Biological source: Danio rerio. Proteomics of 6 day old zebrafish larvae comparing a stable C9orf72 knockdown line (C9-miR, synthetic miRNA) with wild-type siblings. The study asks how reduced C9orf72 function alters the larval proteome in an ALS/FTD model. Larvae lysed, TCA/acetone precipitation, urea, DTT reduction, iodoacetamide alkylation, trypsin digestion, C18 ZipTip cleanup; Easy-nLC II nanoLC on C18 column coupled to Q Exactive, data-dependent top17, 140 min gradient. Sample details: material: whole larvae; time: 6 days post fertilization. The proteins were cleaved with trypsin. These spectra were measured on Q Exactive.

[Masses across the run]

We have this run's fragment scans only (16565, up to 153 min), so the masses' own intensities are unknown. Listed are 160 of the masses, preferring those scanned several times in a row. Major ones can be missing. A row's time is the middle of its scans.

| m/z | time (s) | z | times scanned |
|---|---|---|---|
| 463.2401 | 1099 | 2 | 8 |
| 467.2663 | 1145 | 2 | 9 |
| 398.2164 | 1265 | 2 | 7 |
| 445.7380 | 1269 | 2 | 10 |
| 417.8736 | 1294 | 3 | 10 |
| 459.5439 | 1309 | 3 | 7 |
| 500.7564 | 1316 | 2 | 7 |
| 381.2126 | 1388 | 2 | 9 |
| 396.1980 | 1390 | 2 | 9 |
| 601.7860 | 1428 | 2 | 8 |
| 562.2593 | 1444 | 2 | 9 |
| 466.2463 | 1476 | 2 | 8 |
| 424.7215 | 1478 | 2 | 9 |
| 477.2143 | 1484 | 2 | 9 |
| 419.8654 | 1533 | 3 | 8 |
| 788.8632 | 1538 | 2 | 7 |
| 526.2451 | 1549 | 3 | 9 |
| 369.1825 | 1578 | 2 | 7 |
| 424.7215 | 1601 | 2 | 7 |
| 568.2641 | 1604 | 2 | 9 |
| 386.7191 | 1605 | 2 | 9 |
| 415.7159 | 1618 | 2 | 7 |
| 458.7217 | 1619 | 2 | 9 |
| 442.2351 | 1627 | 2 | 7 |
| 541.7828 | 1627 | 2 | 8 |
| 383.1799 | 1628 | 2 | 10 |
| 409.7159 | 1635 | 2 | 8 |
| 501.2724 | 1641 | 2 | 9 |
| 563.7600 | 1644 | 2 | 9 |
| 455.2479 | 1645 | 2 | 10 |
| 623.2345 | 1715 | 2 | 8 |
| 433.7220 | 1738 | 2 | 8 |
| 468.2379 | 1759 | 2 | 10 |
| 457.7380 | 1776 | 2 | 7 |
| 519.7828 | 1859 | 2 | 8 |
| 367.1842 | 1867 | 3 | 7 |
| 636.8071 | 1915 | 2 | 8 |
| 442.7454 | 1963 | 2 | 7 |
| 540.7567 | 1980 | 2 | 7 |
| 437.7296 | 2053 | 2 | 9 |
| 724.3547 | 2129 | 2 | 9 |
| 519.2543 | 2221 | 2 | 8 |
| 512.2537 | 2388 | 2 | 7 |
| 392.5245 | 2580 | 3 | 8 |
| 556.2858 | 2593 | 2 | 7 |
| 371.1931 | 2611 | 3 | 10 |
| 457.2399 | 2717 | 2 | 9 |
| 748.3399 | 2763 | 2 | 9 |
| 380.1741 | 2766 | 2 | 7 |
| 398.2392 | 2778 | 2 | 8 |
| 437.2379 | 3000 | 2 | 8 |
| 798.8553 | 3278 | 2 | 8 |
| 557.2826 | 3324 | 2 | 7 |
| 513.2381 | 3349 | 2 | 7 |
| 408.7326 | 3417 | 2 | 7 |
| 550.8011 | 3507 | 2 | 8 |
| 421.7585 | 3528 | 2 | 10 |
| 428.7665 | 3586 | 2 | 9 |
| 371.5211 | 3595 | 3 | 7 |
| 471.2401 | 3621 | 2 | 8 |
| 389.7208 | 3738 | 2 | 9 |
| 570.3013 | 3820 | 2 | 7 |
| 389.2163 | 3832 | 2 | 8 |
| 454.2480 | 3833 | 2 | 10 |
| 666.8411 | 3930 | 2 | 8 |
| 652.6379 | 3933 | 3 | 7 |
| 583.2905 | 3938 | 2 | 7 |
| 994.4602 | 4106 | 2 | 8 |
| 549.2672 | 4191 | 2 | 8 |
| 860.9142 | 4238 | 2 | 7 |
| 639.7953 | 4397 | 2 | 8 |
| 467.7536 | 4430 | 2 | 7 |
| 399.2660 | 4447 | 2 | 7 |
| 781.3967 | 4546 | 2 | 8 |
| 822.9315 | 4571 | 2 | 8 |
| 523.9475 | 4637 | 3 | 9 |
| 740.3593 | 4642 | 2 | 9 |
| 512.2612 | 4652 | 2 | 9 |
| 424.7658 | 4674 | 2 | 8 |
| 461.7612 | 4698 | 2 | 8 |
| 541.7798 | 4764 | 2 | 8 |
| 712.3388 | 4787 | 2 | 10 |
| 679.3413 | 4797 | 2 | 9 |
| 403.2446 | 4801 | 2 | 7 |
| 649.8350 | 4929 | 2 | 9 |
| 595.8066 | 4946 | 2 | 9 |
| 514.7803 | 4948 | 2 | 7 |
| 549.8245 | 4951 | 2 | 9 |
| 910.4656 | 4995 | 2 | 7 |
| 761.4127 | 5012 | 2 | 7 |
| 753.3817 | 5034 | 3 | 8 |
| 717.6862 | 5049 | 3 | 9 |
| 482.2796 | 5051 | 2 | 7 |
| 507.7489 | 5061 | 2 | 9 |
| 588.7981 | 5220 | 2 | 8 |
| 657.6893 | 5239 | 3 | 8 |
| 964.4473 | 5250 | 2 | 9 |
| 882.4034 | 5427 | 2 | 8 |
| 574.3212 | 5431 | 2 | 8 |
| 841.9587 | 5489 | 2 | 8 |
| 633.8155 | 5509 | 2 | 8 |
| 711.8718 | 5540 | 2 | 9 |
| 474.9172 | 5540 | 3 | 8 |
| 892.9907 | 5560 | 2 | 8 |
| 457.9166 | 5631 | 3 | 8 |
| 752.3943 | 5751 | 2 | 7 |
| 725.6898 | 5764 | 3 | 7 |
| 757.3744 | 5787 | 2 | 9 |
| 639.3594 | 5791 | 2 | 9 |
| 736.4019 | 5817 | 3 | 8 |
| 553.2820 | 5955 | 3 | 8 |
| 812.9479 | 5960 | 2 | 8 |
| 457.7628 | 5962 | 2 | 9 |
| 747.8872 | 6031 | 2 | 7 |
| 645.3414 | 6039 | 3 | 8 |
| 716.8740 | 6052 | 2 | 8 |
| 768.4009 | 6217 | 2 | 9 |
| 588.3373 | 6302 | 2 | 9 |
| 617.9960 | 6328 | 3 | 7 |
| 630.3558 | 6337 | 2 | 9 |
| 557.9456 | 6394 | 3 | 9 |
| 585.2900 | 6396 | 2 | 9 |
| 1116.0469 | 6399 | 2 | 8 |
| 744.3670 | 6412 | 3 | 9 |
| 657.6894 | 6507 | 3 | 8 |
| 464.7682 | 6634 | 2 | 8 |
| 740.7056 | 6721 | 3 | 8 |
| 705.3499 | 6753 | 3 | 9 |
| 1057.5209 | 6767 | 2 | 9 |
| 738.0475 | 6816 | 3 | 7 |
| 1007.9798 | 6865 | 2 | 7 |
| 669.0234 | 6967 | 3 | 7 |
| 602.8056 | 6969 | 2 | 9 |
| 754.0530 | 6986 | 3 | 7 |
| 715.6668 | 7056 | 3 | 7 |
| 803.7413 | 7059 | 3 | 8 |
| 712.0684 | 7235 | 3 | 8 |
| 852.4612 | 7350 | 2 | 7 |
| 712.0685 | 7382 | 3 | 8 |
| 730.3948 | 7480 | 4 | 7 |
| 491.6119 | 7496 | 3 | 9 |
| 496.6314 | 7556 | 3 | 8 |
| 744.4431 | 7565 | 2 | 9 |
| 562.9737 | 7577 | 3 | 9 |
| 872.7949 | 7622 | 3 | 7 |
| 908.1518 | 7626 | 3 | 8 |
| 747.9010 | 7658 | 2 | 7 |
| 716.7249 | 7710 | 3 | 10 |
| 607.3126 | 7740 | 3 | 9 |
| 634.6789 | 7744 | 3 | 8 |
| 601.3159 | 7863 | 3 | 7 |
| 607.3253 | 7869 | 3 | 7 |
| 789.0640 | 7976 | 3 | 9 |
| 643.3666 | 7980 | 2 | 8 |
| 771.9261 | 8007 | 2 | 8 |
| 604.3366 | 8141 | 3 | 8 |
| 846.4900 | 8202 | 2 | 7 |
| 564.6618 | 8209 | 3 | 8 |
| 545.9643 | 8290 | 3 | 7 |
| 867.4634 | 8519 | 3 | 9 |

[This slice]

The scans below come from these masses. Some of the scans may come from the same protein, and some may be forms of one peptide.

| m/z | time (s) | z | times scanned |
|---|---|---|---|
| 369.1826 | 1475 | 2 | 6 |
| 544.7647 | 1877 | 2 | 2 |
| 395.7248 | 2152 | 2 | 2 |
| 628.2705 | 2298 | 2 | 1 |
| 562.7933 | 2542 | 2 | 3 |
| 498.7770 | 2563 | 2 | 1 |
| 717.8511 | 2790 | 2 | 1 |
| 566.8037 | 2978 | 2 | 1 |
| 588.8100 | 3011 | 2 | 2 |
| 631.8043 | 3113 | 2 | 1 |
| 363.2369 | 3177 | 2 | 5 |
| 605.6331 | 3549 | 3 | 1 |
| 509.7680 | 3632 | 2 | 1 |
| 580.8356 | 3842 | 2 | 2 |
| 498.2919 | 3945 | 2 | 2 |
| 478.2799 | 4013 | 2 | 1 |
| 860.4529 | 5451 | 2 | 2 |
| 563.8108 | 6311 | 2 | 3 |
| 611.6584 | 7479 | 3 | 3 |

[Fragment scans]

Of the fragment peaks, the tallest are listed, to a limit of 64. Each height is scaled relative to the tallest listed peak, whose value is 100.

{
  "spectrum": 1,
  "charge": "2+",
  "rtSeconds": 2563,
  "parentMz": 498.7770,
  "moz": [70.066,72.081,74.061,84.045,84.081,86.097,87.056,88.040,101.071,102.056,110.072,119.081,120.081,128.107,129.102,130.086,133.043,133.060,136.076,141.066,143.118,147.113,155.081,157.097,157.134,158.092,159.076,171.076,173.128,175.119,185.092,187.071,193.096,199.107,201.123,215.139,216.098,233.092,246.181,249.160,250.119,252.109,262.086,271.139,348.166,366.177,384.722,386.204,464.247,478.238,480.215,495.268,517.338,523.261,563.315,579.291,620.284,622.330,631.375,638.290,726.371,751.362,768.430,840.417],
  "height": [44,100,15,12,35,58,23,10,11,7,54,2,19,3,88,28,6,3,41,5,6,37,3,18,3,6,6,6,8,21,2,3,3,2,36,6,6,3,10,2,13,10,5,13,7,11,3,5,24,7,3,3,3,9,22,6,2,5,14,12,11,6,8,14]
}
Best match: DIHNTGLVK (near certain, 99%)
Marked peaks: immonium V 72.081, y1-H2O 129.102, immonium L/I 86.097, immonium H 110.072, y1 147.113, a2 201.123, immonium K-NH3 84.081, y1-NH3 130.086, immonium N 87.056, immonium T 74.061, y6 631.375, b6 638.290, b3 366.177, a1 88.040, y2 246.181, internal-HN 252.109, y7 768.430, b3-H2O 348.166, b7 751.362, internal-TG 159.076, internal-NT 216.098, internal-TG-H2O 141.066, internal-NTGL 386.204, y5 517.338, y7²⁺ 384.722, b4 480.215, b6-H2O 620.284
Another precursor seems to contribute: GVNYVSTTR/2 at m/z 498.76, with b2 157.097, y1 175.119, b3 271.139, y4 464.247, y5 563.315, y7 840.417

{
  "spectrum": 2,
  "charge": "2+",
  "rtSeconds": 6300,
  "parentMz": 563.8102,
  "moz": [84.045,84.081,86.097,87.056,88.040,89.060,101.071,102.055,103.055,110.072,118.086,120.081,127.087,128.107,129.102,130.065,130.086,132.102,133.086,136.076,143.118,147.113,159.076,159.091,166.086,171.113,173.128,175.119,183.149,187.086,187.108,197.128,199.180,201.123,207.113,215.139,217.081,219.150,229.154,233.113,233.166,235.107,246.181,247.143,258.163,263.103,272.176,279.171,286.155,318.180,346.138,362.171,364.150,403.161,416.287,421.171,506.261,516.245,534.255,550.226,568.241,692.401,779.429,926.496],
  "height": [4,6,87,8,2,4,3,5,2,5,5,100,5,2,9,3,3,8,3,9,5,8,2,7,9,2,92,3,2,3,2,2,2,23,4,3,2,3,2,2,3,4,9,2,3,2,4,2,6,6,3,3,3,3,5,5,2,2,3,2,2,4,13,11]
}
Best match: SLFSEFGIVK (near certain, 99%)
Marked peaks: immonium F 120.081, a2 173.128, immonium L/I 86.097, b2 201.123, y7 779.429, y8 926.496, y1-H2O 129.102, y2 246.181, y1 147.113, internal-FGI 318.180, immonium K-NH3 84.081, y4 416.287, immonium E 102.055, internal-SEFG 421.171, internal-GI-CO 143.118, y6 692.401, internal-FS 235.107, immonium E-H2O 84.045, internal-FS-CO 207.113, y1-NH3 130.086, internal-FSE-H2O 346.138, internal-FSE 364.150, internal-GI 171.113, internal-SE 217.081, y2-NH3 229.154

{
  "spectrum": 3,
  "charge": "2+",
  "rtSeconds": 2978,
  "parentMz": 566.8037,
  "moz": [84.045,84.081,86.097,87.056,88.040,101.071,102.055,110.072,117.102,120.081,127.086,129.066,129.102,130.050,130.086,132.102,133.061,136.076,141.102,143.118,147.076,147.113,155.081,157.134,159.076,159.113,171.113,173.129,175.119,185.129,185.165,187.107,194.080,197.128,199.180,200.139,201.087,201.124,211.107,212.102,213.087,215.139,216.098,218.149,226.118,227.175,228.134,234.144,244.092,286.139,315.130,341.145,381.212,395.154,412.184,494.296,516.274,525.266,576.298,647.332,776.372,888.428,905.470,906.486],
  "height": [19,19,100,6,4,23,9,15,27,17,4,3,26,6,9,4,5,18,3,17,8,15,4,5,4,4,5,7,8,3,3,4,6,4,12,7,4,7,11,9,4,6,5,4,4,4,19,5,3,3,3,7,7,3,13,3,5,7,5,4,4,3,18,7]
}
Best match: VQPNEAIYAK (near certain, 99%)
Marked peaks: immonium L/I 86.097, y1-H2O 129.102, immonium Q 101.071, immonium E-H2O 84.045, b2 228.134, immonium K-NH3 84.081, immonium Y 136.076, y8 905.470, y1 147.113, internal-PNEA 412.184, b2-NH3 211.107, immonium E 102.055, y1-NH3 130.086, y3 381.212, internal-PNEAI 525.266, internal-PNE 341.145, y2-NH3 201.124, a2 200.139, immonium N 87.056, y2 218.149, y4 494.296, internal-NEA 315.130

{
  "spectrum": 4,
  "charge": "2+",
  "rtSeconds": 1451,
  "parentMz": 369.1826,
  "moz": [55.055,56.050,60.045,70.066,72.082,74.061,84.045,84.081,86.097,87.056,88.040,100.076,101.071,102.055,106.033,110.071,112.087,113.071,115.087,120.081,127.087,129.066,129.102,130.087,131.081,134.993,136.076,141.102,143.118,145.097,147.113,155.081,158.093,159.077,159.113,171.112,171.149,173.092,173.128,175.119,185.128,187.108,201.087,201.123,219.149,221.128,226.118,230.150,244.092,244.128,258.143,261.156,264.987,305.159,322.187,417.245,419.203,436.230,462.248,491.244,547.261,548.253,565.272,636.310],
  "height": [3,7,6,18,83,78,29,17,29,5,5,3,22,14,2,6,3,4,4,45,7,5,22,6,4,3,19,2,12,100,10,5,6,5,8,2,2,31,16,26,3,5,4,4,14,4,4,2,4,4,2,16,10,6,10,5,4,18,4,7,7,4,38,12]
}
Best match: TAAGDFR (very likely, 95%)
Marked peaks: a2 145.097, a1 74.061, immonium F 120.081, y5 565.272, b2 173.092, y1 175.119, internal-AG-CO 101.071, y6 636.310, y2 322.187, y5-H2O 547.261, y1-NH3 158.093, y2-NH3 305.159, b2-H2O 155.081, immonium D 88.040, internal-AG 129.066, b3-H2O 226.118, y3-H2O 419.203, internal-AGD 244.092, b3 244.128, immonium R-NH3 112.087

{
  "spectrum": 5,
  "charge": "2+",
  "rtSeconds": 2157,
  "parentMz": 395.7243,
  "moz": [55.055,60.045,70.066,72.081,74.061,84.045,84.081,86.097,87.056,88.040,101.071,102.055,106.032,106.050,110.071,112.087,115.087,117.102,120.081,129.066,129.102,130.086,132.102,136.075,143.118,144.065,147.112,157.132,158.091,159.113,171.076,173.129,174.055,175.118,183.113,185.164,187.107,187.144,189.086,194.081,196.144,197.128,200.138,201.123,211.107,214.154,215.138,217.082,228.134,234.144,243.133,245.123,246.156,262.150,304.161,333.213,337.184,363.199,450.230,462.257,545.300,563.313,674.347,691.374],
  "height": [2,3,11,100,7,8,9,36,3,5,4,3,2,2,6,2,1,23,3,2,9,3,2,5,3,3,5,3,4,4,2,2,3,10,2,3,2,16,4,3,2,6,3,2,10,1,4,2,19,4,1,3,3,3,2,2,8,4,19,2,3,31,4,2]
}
Best match: VQLSTSR (very likely, 95%)
Marked peaks: immonium V 72.081, immonium L/I 86.097, y5 563.313, b2 228.134, y4 450.230, y1 175.118, b2-NH3 211.107, immonium Q-NH3 84.045, y6-H2O²⁺ 337.184, immonium T 74.061, internal-ST 189.086, y3 363.199, immonium Q 101.071, y1-NH3 158.091, y6-NH3 674.347, immonium S 60.045, y2 262.150, y2-NH3 245.123, y5-H2O 545.300, a2 200.138, y6 691.374, internal-LS 201.123, internal-LS-CO 173.129, immonium R-NH3 112.087, internal-ST-H2O 171.076, internal-LS-H2O 183.113

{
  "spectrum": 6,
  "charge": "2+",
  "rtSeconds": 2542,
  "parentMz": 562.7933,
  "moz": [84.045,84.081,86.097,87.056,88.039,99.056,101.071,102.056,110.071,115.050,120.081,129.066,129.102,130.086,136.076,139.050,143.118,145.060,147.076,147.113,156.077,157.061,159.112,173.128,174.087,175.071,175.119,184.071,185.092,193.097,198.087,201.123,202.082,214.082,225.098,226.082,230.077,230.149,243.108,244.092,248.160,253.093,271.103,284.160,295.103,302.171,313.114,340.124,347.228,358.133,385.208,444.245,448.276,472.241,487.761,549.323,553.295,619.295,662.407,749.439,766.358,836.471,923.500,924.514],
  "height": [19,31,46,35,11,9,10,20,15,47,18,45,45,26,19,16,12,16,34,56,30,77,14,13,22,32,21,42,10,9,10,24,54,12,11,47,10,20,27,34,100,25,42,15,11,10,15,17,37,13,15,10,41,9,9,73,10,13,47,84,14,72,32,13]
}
Best match: GGSSSSLTTVTK (near certain, 99%)
Marked peaks: y2 248.160, y7 749.439, internal-SS-H2O 157.061, y5 549.323, y8 836.471, y1 147.113, b3 202.082, y6 662.407, b2 115.050, immonium L/I 86.097, y1-H2O 129.102, b4-H2O 271.103, b3-H2O 184.071, y4 448.276, y3 347.228, a2 87.056, internal-SS-CO 147.076, y9 923.500, internal-SS 175.071, immonium K-NH3 84.081, y1-NH3 130.086, internal-SL 201.123, a3 174.087, y2-H2O 230.149, internal-GS 145.060, internal-SLT-H2O 284.160, b5-H2O 358.133, internal-SL-CO 173.128, internal-SLT 302.171

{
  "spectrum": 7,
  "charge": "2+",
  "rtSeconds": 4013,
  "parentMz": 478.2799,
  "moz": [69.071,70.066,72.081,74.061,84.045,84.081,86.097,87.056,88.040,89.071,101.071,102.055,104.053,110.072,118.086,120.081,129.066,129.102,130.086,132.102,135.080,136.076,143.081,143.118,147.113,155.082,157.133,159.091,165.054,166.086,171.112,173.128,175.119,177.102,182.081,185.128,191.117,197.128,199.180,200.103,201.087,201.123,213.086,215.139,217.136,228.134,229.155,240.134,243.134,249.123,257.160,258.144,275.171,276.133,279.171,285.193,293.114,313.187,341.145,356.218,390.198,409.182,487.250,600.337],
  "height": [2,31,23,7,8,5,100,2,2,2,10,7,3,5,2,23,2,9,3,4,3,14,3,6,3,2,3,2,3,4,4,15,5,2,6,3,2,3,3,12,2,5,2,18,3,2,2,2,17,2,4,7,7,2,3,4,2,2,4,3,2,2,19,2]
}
Best match: IELIPDQK (very likely, 90%)
Marked peaks: immonium L/I 86.097, immonium P 70.066, y4 487.250, a2 215.139, b2 243.134, immonium Q 101.071, y1-H2O 129.102, immonium E-H2O 84.045, y2 275.171, y2-NH3 258.144, immonium E 102.055, immonium K-NH3 84.081, y2-H2O 257.160, internal-PDQ 341.145, y1 147.113, b3 356.218, y1-NH3 130.086, internal-PD 213.086, y5 600.337, immonium D 88.040, y3 390.198

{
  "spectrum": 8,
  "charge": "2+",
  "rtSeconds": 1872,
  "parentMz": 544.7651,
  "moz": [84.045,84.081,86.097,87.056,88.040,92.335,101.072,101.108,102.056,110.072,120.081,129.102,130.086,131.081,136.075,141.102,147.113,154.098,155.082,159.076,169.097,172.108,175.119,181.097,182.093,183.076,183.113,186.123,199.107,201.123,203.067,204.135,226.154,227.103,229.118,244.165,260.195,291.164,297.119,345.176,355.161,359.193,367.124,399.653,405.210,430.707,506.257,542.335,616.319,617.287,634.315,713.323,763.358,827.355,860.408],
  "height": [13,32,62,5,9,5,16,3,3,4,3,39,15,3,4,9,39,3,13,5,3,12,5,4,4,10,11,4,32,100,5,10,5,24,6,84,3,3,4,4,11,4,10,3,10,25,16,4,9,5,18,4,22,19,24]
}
Best match: DLPEQTNSGK (near certain, 99%)
Marked peaks: a2 201.123, immonium L/I 86.097, y1-H2O 129.102, y1 147.113, internal-PE-CO 199.107, immonium K-NH3 84.081, y8²⁺ 430.707, y8 860.408, internal-PE 227.103, y7 763.358, y6 634.315, y5 506.257, immonium Q 101.072, y1-NH3 130.086, immonium E-H2O 84.045, internal-PEQ 355.161, y2 204.135, y4 405.210, a1 88.040, b2 229.118, immonium N 87.056, y6-NH3 617.287, y2-H2O 186.123, y3 291.164, immonium K 101.108, immonium E 102.056

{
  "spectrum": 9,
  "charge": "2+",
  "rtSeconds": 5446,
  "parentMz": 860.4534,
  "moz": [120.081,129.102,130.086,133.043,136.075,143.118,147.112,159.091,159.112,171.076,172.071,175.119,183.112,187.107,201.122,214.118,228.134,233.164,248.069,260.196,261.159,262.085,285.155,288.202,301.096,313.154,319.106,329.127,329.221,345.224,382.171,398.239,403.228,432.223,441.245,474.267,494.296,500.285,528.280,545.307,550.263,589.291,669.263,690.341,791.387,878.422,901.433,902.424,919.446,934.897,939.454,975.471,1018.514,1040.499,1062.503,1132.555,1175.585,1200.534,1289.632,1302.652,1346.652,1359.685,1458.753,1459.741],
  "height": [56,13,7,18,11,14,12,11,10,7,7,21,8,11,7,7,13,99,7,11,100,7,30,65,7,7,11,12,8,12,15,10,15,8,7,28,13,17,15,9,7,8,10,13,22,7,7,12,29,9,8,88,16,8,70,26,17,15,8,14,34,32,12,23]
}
Best match: IFIGNLSPTSTADDLR (near certain, 98%)
Marked peaks: b2 261.159, a2 233.164, y9 975.471, y10 1062.503, y2 288.202, immonium F 120.081, y13 1346.652, internal-IGN 285.155, y14 1459.741, y1 175.119, y11 1175.585, b5-NH3 528.280, y3 403.228, y6 690.341, internal-NL 228.134, internal-IGNL 398.239, b5 545.307, internal-LS-H2O 183.112, y12 1289.632, y5 589.291, internal-FIGN 432.223, y8 878.422, internal-LS 201.122, internal-GN 172.071

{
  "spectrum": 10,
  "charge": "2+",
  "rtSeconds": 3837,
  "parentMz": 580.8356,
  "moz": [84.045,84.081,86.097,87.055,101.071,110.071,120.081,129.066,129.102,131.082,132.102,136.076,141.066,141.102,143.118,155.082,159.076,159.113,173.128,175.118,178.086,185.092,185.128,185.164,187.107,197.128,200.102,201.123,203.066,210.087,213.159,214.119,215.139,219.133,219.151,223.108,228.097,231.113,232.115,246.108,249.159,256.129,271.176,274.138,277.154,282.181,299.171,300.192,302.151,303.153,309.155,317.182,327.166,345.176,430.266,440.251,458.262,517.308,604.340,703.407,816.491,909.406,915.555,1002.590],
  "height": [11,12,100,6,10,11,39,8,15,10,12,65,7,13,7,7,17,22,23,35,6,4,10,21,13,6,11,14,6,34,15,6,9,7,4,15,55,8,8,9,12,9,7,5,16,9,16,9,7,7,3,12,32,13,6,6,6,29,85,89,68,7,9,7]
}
Best match: ASSVLVSGTAIR (near certain, 99%)
Marked peaks: immonium L/I 86.097, y7 703.407, y6 604.340, y8 816.491, b3-H2O 228.097, y1 175.118, b4-H2O 327.166, y5 517.308, internal-SV-CO 159.113, internal-VL-CO 185.164, b2 159.076, internal-VL 213.159, internal-SV 187.107, b4 345.176, a4 317.182, a2 131.082, internal-AI 185.128, internal-SVL-H2O 282.181, internal-SSV-H2O 256.129, internal-SVL 300.192, b3 246.108, y9 915.555, b2-H2O 141.066, y10 1002.590, y2-NH3 271.176, b5-H2O 440.251, b5 458.262, a5 430.266, internal-SSV 274.138

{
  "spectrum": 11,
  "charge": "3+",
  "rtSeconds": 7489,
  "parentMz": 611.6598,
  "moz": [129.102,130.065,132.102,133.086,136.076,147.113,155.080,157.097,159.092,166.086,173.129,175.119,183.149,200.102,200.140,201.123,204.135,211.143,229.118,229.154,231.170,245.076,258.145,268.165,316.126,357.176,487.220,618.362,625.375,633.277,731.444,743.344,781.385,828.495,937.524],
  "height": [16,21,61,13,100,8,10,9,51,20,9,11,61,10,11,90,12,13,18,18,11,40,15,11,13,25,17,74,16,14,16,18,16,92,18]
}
Best match: DIQAWEYVPLGPFLGK (near certain, 99%)
Marked peaks: immonium Y 136.076, y8 828.495, a2 201.123, y6 618.362, internal-PL-CO 183.149, immonium W 159.092, b3 357.176, b2 229.118, internal-PLGPFL 625.375, y1-H2O 129.102, y7 731.444, internal-PL 211.143, internal-WE 316.126, y2 204.135, internal-PLG 268.165, internal-QA 200.102, internal-GP 155.080, y1 147.113

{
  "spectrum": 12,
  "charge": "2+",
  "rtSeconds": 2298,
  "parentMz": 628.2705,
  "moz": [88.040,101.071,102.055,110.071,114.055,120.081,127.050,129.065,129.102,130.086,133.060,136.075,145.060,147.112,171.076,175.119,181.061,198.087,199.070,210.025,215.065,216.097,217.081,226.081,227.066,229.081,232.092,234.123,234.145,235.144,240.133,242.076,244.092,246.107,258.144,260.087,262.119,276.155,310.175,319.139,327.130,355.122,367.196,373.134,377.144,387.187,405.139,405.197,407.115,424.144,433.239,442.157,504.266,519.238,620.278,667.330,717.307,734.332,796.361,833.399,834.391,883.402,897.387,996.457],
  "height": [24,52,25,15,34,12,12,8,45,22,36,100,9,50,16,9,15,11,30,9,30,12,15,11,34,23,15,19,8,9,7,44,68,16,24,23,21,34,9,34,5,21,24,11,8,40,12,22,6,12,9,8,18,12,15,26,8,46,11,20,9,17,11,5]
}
Best match: EDQSEYVEEK (near certain, 99%)
Marked peaks: immonium Y 136.075, immonium Q 101.071, y1 147.112, y1-H2O 129.102, y3-H2O 387.187, y2 276.155, b2-H2O 227.066, y5 667.330, a1 102.055, y2-H2O 258.144, immonium D 88.040, y1-NH3 130.086, y3 405.197, b3-H2O 355.122, y4 504.266, y7 883.402, a2 217.081, b3 373.134, b4-H2O 442.157

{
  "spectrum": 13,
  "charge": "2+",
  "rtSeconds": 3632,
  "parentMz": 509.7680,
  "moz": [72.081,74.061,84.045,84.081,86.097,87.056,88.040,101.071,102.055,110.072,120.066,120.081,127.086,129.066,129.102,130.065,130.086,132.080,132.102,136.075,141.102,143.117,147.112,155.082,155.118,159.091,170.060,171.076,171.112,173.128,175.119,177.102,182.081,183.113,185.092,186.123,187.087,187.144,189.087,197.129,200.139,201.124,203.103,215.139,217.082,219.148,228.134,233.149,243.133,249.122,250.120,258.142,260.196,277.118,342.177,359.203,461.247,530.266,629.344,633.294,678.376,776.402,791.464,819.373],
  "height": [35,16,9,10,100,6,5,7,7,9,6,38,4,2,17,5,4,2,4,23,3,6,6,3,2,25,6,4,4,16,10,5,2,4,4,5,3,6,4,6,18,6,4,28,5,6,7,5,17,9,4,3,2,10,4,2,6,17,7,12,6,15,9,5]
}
Best match: LEFVGNPSR (near certain, 98%)
Marked peaks: immonium L/I 86.097, immonium F 120.081, immonium V 72.081, a2 215.139, y5 530.266, b2 243.133, y7 776.402, internal-EF 277.118, y1 175.119, internal-EF-CO 249.122, immonium E-H2O 84.045, immonium E 102.055, immonium N 87.056, y3-NH3 342.177, internal-PS 185.092, y3 359.203

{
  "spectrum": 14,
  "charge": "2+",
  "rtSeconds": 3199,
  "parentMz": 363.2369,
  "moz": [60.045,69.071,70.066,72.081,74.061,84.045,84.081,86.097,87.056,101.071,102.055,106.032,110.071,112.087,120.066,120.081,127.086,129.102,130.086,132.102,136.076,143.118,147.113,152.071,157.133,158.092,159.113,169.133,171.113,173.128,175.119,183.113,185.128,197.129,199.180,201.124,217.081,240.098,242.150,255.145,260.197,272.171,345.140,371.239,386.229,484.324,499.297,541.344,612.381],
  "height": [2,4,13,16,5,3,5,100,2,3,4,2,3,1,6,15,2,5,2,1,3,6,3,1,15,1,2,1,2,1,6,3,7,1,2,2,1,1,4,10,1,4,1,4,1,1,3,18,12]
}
Best match: IAGIVPR (very likely, 95%); else IAGLVPR (long shot, 5%)
Marked peaks (first sequence): immonium L/I 86.097, y5 541.344, immonium V 72.081, a2 157.133, immonium P 70.066, y6 612.381, y2-NH3 255.145, b2 185.128, y1 175.119, internal-GI-CO 143.118, y2 272.171, b3 242.150, y3 371.239, internal-GI 171.113, y4 484.324, y1-NH3 158.092, internal-VP 197.129, internal-VP-CO 169.133, immonium R-NH3 112.087

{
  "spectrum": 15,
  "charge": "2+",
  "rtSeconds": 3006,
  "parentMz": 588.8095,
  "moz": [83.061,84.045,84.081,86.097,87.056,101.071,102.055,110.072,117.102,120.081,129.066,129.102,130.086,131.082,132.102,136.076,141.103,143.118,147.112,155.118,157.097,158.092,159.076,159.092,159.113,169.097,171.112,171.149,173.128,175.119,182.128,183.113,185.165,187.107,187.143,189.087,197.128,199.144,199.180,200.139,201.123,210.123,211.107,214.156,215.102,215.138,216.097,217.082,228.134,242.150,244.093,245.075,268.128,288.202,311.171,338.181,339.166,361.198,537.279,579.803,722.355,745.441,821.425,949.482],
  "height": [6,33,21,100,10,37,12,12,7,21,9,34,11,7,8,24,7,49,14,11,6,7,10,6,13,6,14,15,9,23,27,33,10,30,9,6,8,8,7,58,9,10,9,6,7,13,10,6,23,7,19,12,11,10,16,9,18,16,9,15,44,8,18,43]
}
Best match: QVGAVGQSQFR (near certain, 99%)
Marked peaks: a2 200.139, y6 722.355, y9 949.482, a1 101.071, immonium Q-NH3 84.045, b2 228.134, y1 175.119, immonium F 120.081, y7 821.425, b4-NH3 339.166, prec-H2O²⁺ 579.803, b3-NH3 268.128, b2-H2O 210.123, b4-H2O 338.181, b2-NH3 211.107, y4 537.279, y1-NH3 158.092

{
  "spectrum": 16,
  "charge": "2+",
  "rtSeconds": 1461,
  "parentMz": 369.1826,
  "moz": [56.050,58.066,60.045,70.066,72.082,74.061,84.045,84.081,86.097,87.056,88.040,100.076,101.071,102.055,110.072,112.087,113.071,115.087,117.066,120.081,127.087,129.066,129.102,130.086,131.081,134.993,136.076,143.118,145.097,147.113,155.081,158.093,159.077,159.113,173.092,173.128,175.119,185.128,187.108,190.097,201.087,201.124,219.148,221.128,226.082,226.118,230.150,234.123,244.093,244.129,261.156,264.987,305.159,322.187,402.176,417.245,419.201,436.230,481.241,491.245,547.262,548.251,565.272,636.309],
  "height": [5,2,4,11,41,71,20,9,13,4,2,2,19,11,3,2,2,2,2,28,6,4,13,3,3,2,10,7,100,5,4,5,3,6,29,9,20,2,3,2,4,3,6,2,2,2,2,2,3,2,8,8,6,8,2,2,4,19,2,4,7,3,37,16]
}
The same precursor as scan 4 and at about the same time. Recurring here: that scan's b2, b3, y1, y2, y5 and y6.
Best match: TAAGDFR (very likely, 95%)
Marked peaks: a2 145.097, a1 74.061, y5 565.272, b2 173.092, immonium F 120.081, y1 175.119, internal-AG-CO 101.071, y6 636.309, y2 322.187, y5-H2O 547.262, y2-NH3 305.159, y1-NH3 158.093, y3-H2O 419.201, internal-AG 129.066, b2-H2O 155.081, y5-NH3 548.251, internal-AGD 244.093, immonium R-NH3 112.087, b3-H2O 226.118, immonium D 88.040, b3 244.129

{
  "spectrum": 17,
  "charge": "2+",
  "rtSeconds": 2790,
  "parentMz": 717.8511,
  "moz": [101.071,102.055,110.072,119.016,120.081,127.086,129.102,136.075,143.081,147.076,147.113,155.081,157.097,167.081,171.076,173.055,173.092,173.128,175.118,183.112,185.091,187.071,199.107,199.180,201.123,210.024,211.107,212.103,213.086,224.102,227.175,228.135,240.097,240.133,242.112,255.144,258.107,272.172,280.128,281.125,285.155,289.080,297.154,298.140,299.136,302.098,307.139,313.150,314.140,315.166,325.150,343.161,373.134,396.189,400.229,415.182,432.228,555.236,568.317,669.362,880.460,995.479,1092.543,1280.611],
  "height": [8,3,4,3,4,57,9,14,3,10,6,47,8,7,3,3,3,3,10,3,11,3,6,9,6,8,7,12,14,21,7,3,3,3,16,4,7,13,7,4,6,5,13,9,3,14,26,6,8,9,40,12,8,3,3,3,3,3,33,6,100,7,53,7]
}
Best match: GPSTPDPNTPAGAPR (near certain, 99%)
Marked peaks: y9 880.460, a2 127.086, y11 1092.543, b2 155.081, b4-H2O 325.150, y6 568.317, b3-H2O 224.102, b3 242.112, internal-PD 213.086, internal-PAGA 297.154, y2 272.172, b4 343.161, internal-PN 212.103, internal-PS 185.091, y1 175.118, a4 315.166, internal-PS-CO 157.097, internal-PS-H2O 167.081, y13 1280.611, y10 995.479, y7 669.362, internal-PNT 313.150, internal-TP 199.107, y2-NH3 255.144, y4 400.229, b6 555.236, y9-NH3²⁺ 432.228

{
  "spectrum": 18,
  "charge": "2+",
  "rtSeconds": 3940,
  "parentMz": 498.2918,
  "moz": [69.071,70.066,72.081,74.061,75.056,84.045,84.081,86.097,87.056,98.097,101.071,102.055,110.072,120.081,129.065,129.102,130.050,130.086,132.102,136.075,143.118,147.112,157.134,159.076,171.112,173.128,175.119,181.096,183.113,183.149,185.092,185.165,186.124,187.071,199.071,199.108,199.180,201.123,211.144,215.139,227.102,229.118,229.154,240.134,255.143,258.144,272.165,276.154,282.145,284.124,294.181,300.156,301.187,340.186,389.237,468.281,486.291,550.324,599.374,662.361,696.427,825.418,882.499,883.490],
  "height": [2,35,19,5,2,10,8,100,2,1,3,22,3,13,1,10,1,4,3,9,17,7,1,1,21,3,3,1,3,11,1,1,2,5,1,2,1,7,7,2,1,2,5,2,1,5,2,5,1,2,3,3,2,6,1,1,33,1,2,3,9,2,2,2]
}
Best match: LGEPIPIEK (near certain, 99%)
Marked peaks: immonium L/I 86.097, immonium P 70.066, y4 486.291, immonium E 102.055, b2 171.112, a2 143.118, internal-PI-CO 183.149, immonium E-H2O 84.045, y1-H2O 129.102, y6 696.427, immonium K-NH3 84.081, y1 147.112, internal-PI 211.144, internal-EPI 340.186, y2-H2O 258.144, y2 276.154, internal-GE 187.071, y1-NH3 130.086, b3 300.156, y8 882.499, y5 599.374, internal-GEP 284.124, internal-EP-CO 199.108, internal-EP 227.102, internal-PIPIE 550.324, internal-GE-CO 159.076, b3-H2O 282.145, y4-H2O 468.281, y3 389.237

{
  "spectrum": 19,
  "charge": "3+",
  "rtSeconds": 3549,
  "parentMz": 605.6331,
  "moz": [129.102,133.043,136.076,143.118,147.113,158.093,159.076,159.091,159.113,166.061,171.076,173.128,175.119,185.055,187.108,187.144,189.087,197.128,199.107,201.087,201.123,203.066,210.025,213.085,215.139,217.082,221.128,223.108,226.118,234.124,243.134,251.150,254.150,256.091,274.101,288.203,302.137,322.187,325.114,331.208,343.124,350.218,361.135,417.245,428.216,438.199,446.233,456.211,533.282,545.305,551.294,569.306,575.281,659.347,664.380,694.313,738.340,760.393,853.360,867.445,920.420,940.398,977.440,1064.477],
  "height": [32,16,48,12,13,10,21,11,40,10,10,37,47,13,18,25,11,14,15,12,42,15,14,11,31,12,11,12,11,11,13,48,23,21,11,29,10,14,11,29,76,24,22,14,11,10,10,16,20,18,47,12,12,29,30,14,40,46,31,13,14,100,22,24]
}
Best match: LHVSNISSGC(+57.02)TNQELR (near certain, 99%)
Marked peaks: b2 251.150, y1 175.119, b5 551.294, y6 760.393, b6 664.380, y2 288.203, y5 659.347, b3 350.218, y9 1064.477, y8 977.440, b5-H2O 533.282, y4 545.305, immonium C(cam) 133.043, y7 920.420, y3 417.245, y1-NH3 158.093

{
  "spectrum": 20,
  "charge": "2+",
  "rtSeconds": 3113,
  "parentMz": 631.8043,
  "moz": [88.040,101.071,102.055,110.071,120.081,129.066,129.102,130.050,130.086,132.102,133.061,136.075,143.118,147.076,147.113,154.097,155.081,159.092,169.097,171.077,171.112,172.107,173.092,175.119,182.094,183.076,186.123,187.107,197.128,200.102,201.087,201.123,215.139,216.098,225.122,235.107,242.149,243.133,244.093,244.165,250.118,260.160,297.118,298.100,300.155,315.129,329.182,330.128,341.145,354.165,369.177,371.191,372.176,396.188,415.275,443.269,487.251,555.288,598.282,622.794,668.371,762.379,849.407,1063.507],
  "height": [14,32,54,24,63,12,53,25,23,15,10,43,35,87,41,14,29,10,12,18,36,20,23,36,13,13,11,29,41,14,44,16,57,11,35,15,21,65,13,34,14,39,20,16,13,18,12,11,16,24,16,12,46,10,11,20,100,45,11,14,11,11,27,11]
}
Best match: QADVSFQPGGEK (near certain, 99%)
Marked peaks: y5 487.251, immonium F 120.081, immonium E 102.055, y1-H2O 129.102, y1 147.113, a1 101.071, y8 849.407, y1-NH3 130.086, b3-H2O 297.118, a2 172.107, b3 315.129, b3-NH3 298.100, internal-PGGE 341.145, b2 200.102, prec-H2O²⁺ 622.794, immonium D 88.040, internal-GGE 244.093, b2-NH3 183.076, b2-H2O 182.094, y6-NH3 598.282, y10 1063.507, y7 762.379, b4-H2O 396.188

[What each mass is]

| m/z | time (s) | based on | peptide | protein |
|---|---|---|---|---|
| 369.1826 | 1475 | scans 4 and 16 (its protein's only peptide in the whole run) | TAAGDFR | dvl3a (rests on one peptide) |
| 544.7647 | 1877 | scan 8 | DLPEQTNSGK | nid1a |
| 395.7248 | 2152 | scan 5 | VQLSTSR | rbm4.2 |
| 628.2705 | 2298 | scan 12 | EDQSEYVEEK | hsp90a.1 |
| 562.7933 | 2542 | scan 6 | GGSSSSLTTVTK | wu:fb58f07 |
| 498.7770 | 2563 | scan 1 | DIHNTGLVK | wu:fb58f07 |
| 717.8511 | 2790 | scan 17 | GPSTPDPNTPAGAPR | clptm1 |
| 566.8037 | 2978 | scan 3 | VQPNEAIYAK | g6pd |
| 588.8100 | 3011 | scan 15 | QVGAVGQSQFR | sv2a |
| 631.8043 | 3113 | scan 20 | QADVSFQPGGEK | nid1a |
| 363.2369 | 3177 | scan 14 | IAGIVPR | clptm1 |
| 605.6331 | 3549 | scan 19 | LHVSNISSGC(+57.02)TNQELR | rbm4.2 |
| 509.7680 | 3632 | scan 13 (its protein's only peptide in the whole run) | LEFVGNPSR | mpz (rests on one peptide) |
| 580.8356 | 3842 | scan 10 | ASSVLVSGTAIR | fah |
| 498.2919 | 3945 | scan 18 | LGEPIPIEK | fah |
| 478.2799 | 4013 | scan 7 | IELIPDQK | hsp90a.1 |
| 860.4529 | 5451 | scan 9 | IFIGNLSPTSTADDLR | rbm4.2 |
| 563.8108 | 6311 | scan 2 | SLFSEFGIVK | rbm4.2 |
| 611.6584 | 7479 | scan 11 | DIQAWEYVPLGPFLGK | fah |

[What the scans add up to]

- Scans 1 and 6: 2 peptides of Uncharacterized protein LOC100009654 (wu:fb58f07, A2RV44). These scans cover residues 421-429 and 437-448 of its 486 residues.
- Scans 2, 5, 9 and 19: 4 peptides of RNA binding motif protein 4.2 (rbm4.2, Q803F7). These scans cover residues 4-29, 80-95 and 143-149 of its 385 residues.
- Scans 7 and 12: 2 peptides of Heat shock protein HSP 90-alpha 1 (hsp90a.1, Q90474). These scans cover residues 75-82 and 189-198 of its 725 residues.
- Scans 8 and 20: 2 peptides of Nidogen 1a (nid1a, F1RAG3). These scans cover residues 232-241 and 463-474 of its 1175 residues.
- Scans 10, 11 and 18: 3 peptides of Fumarylacetoacetase isoform X1 (fah, A0AC58FY41). These scans cover residues 164-175, 213-221 and 239-254 of its 419 residues.
- Scans 14 and 17: 2 peptides of Putative lipid scramblase CLPTM1 (clptm1, Q6DEL2). These scans cover residues 74-88 and 446-452 of its 631 residues.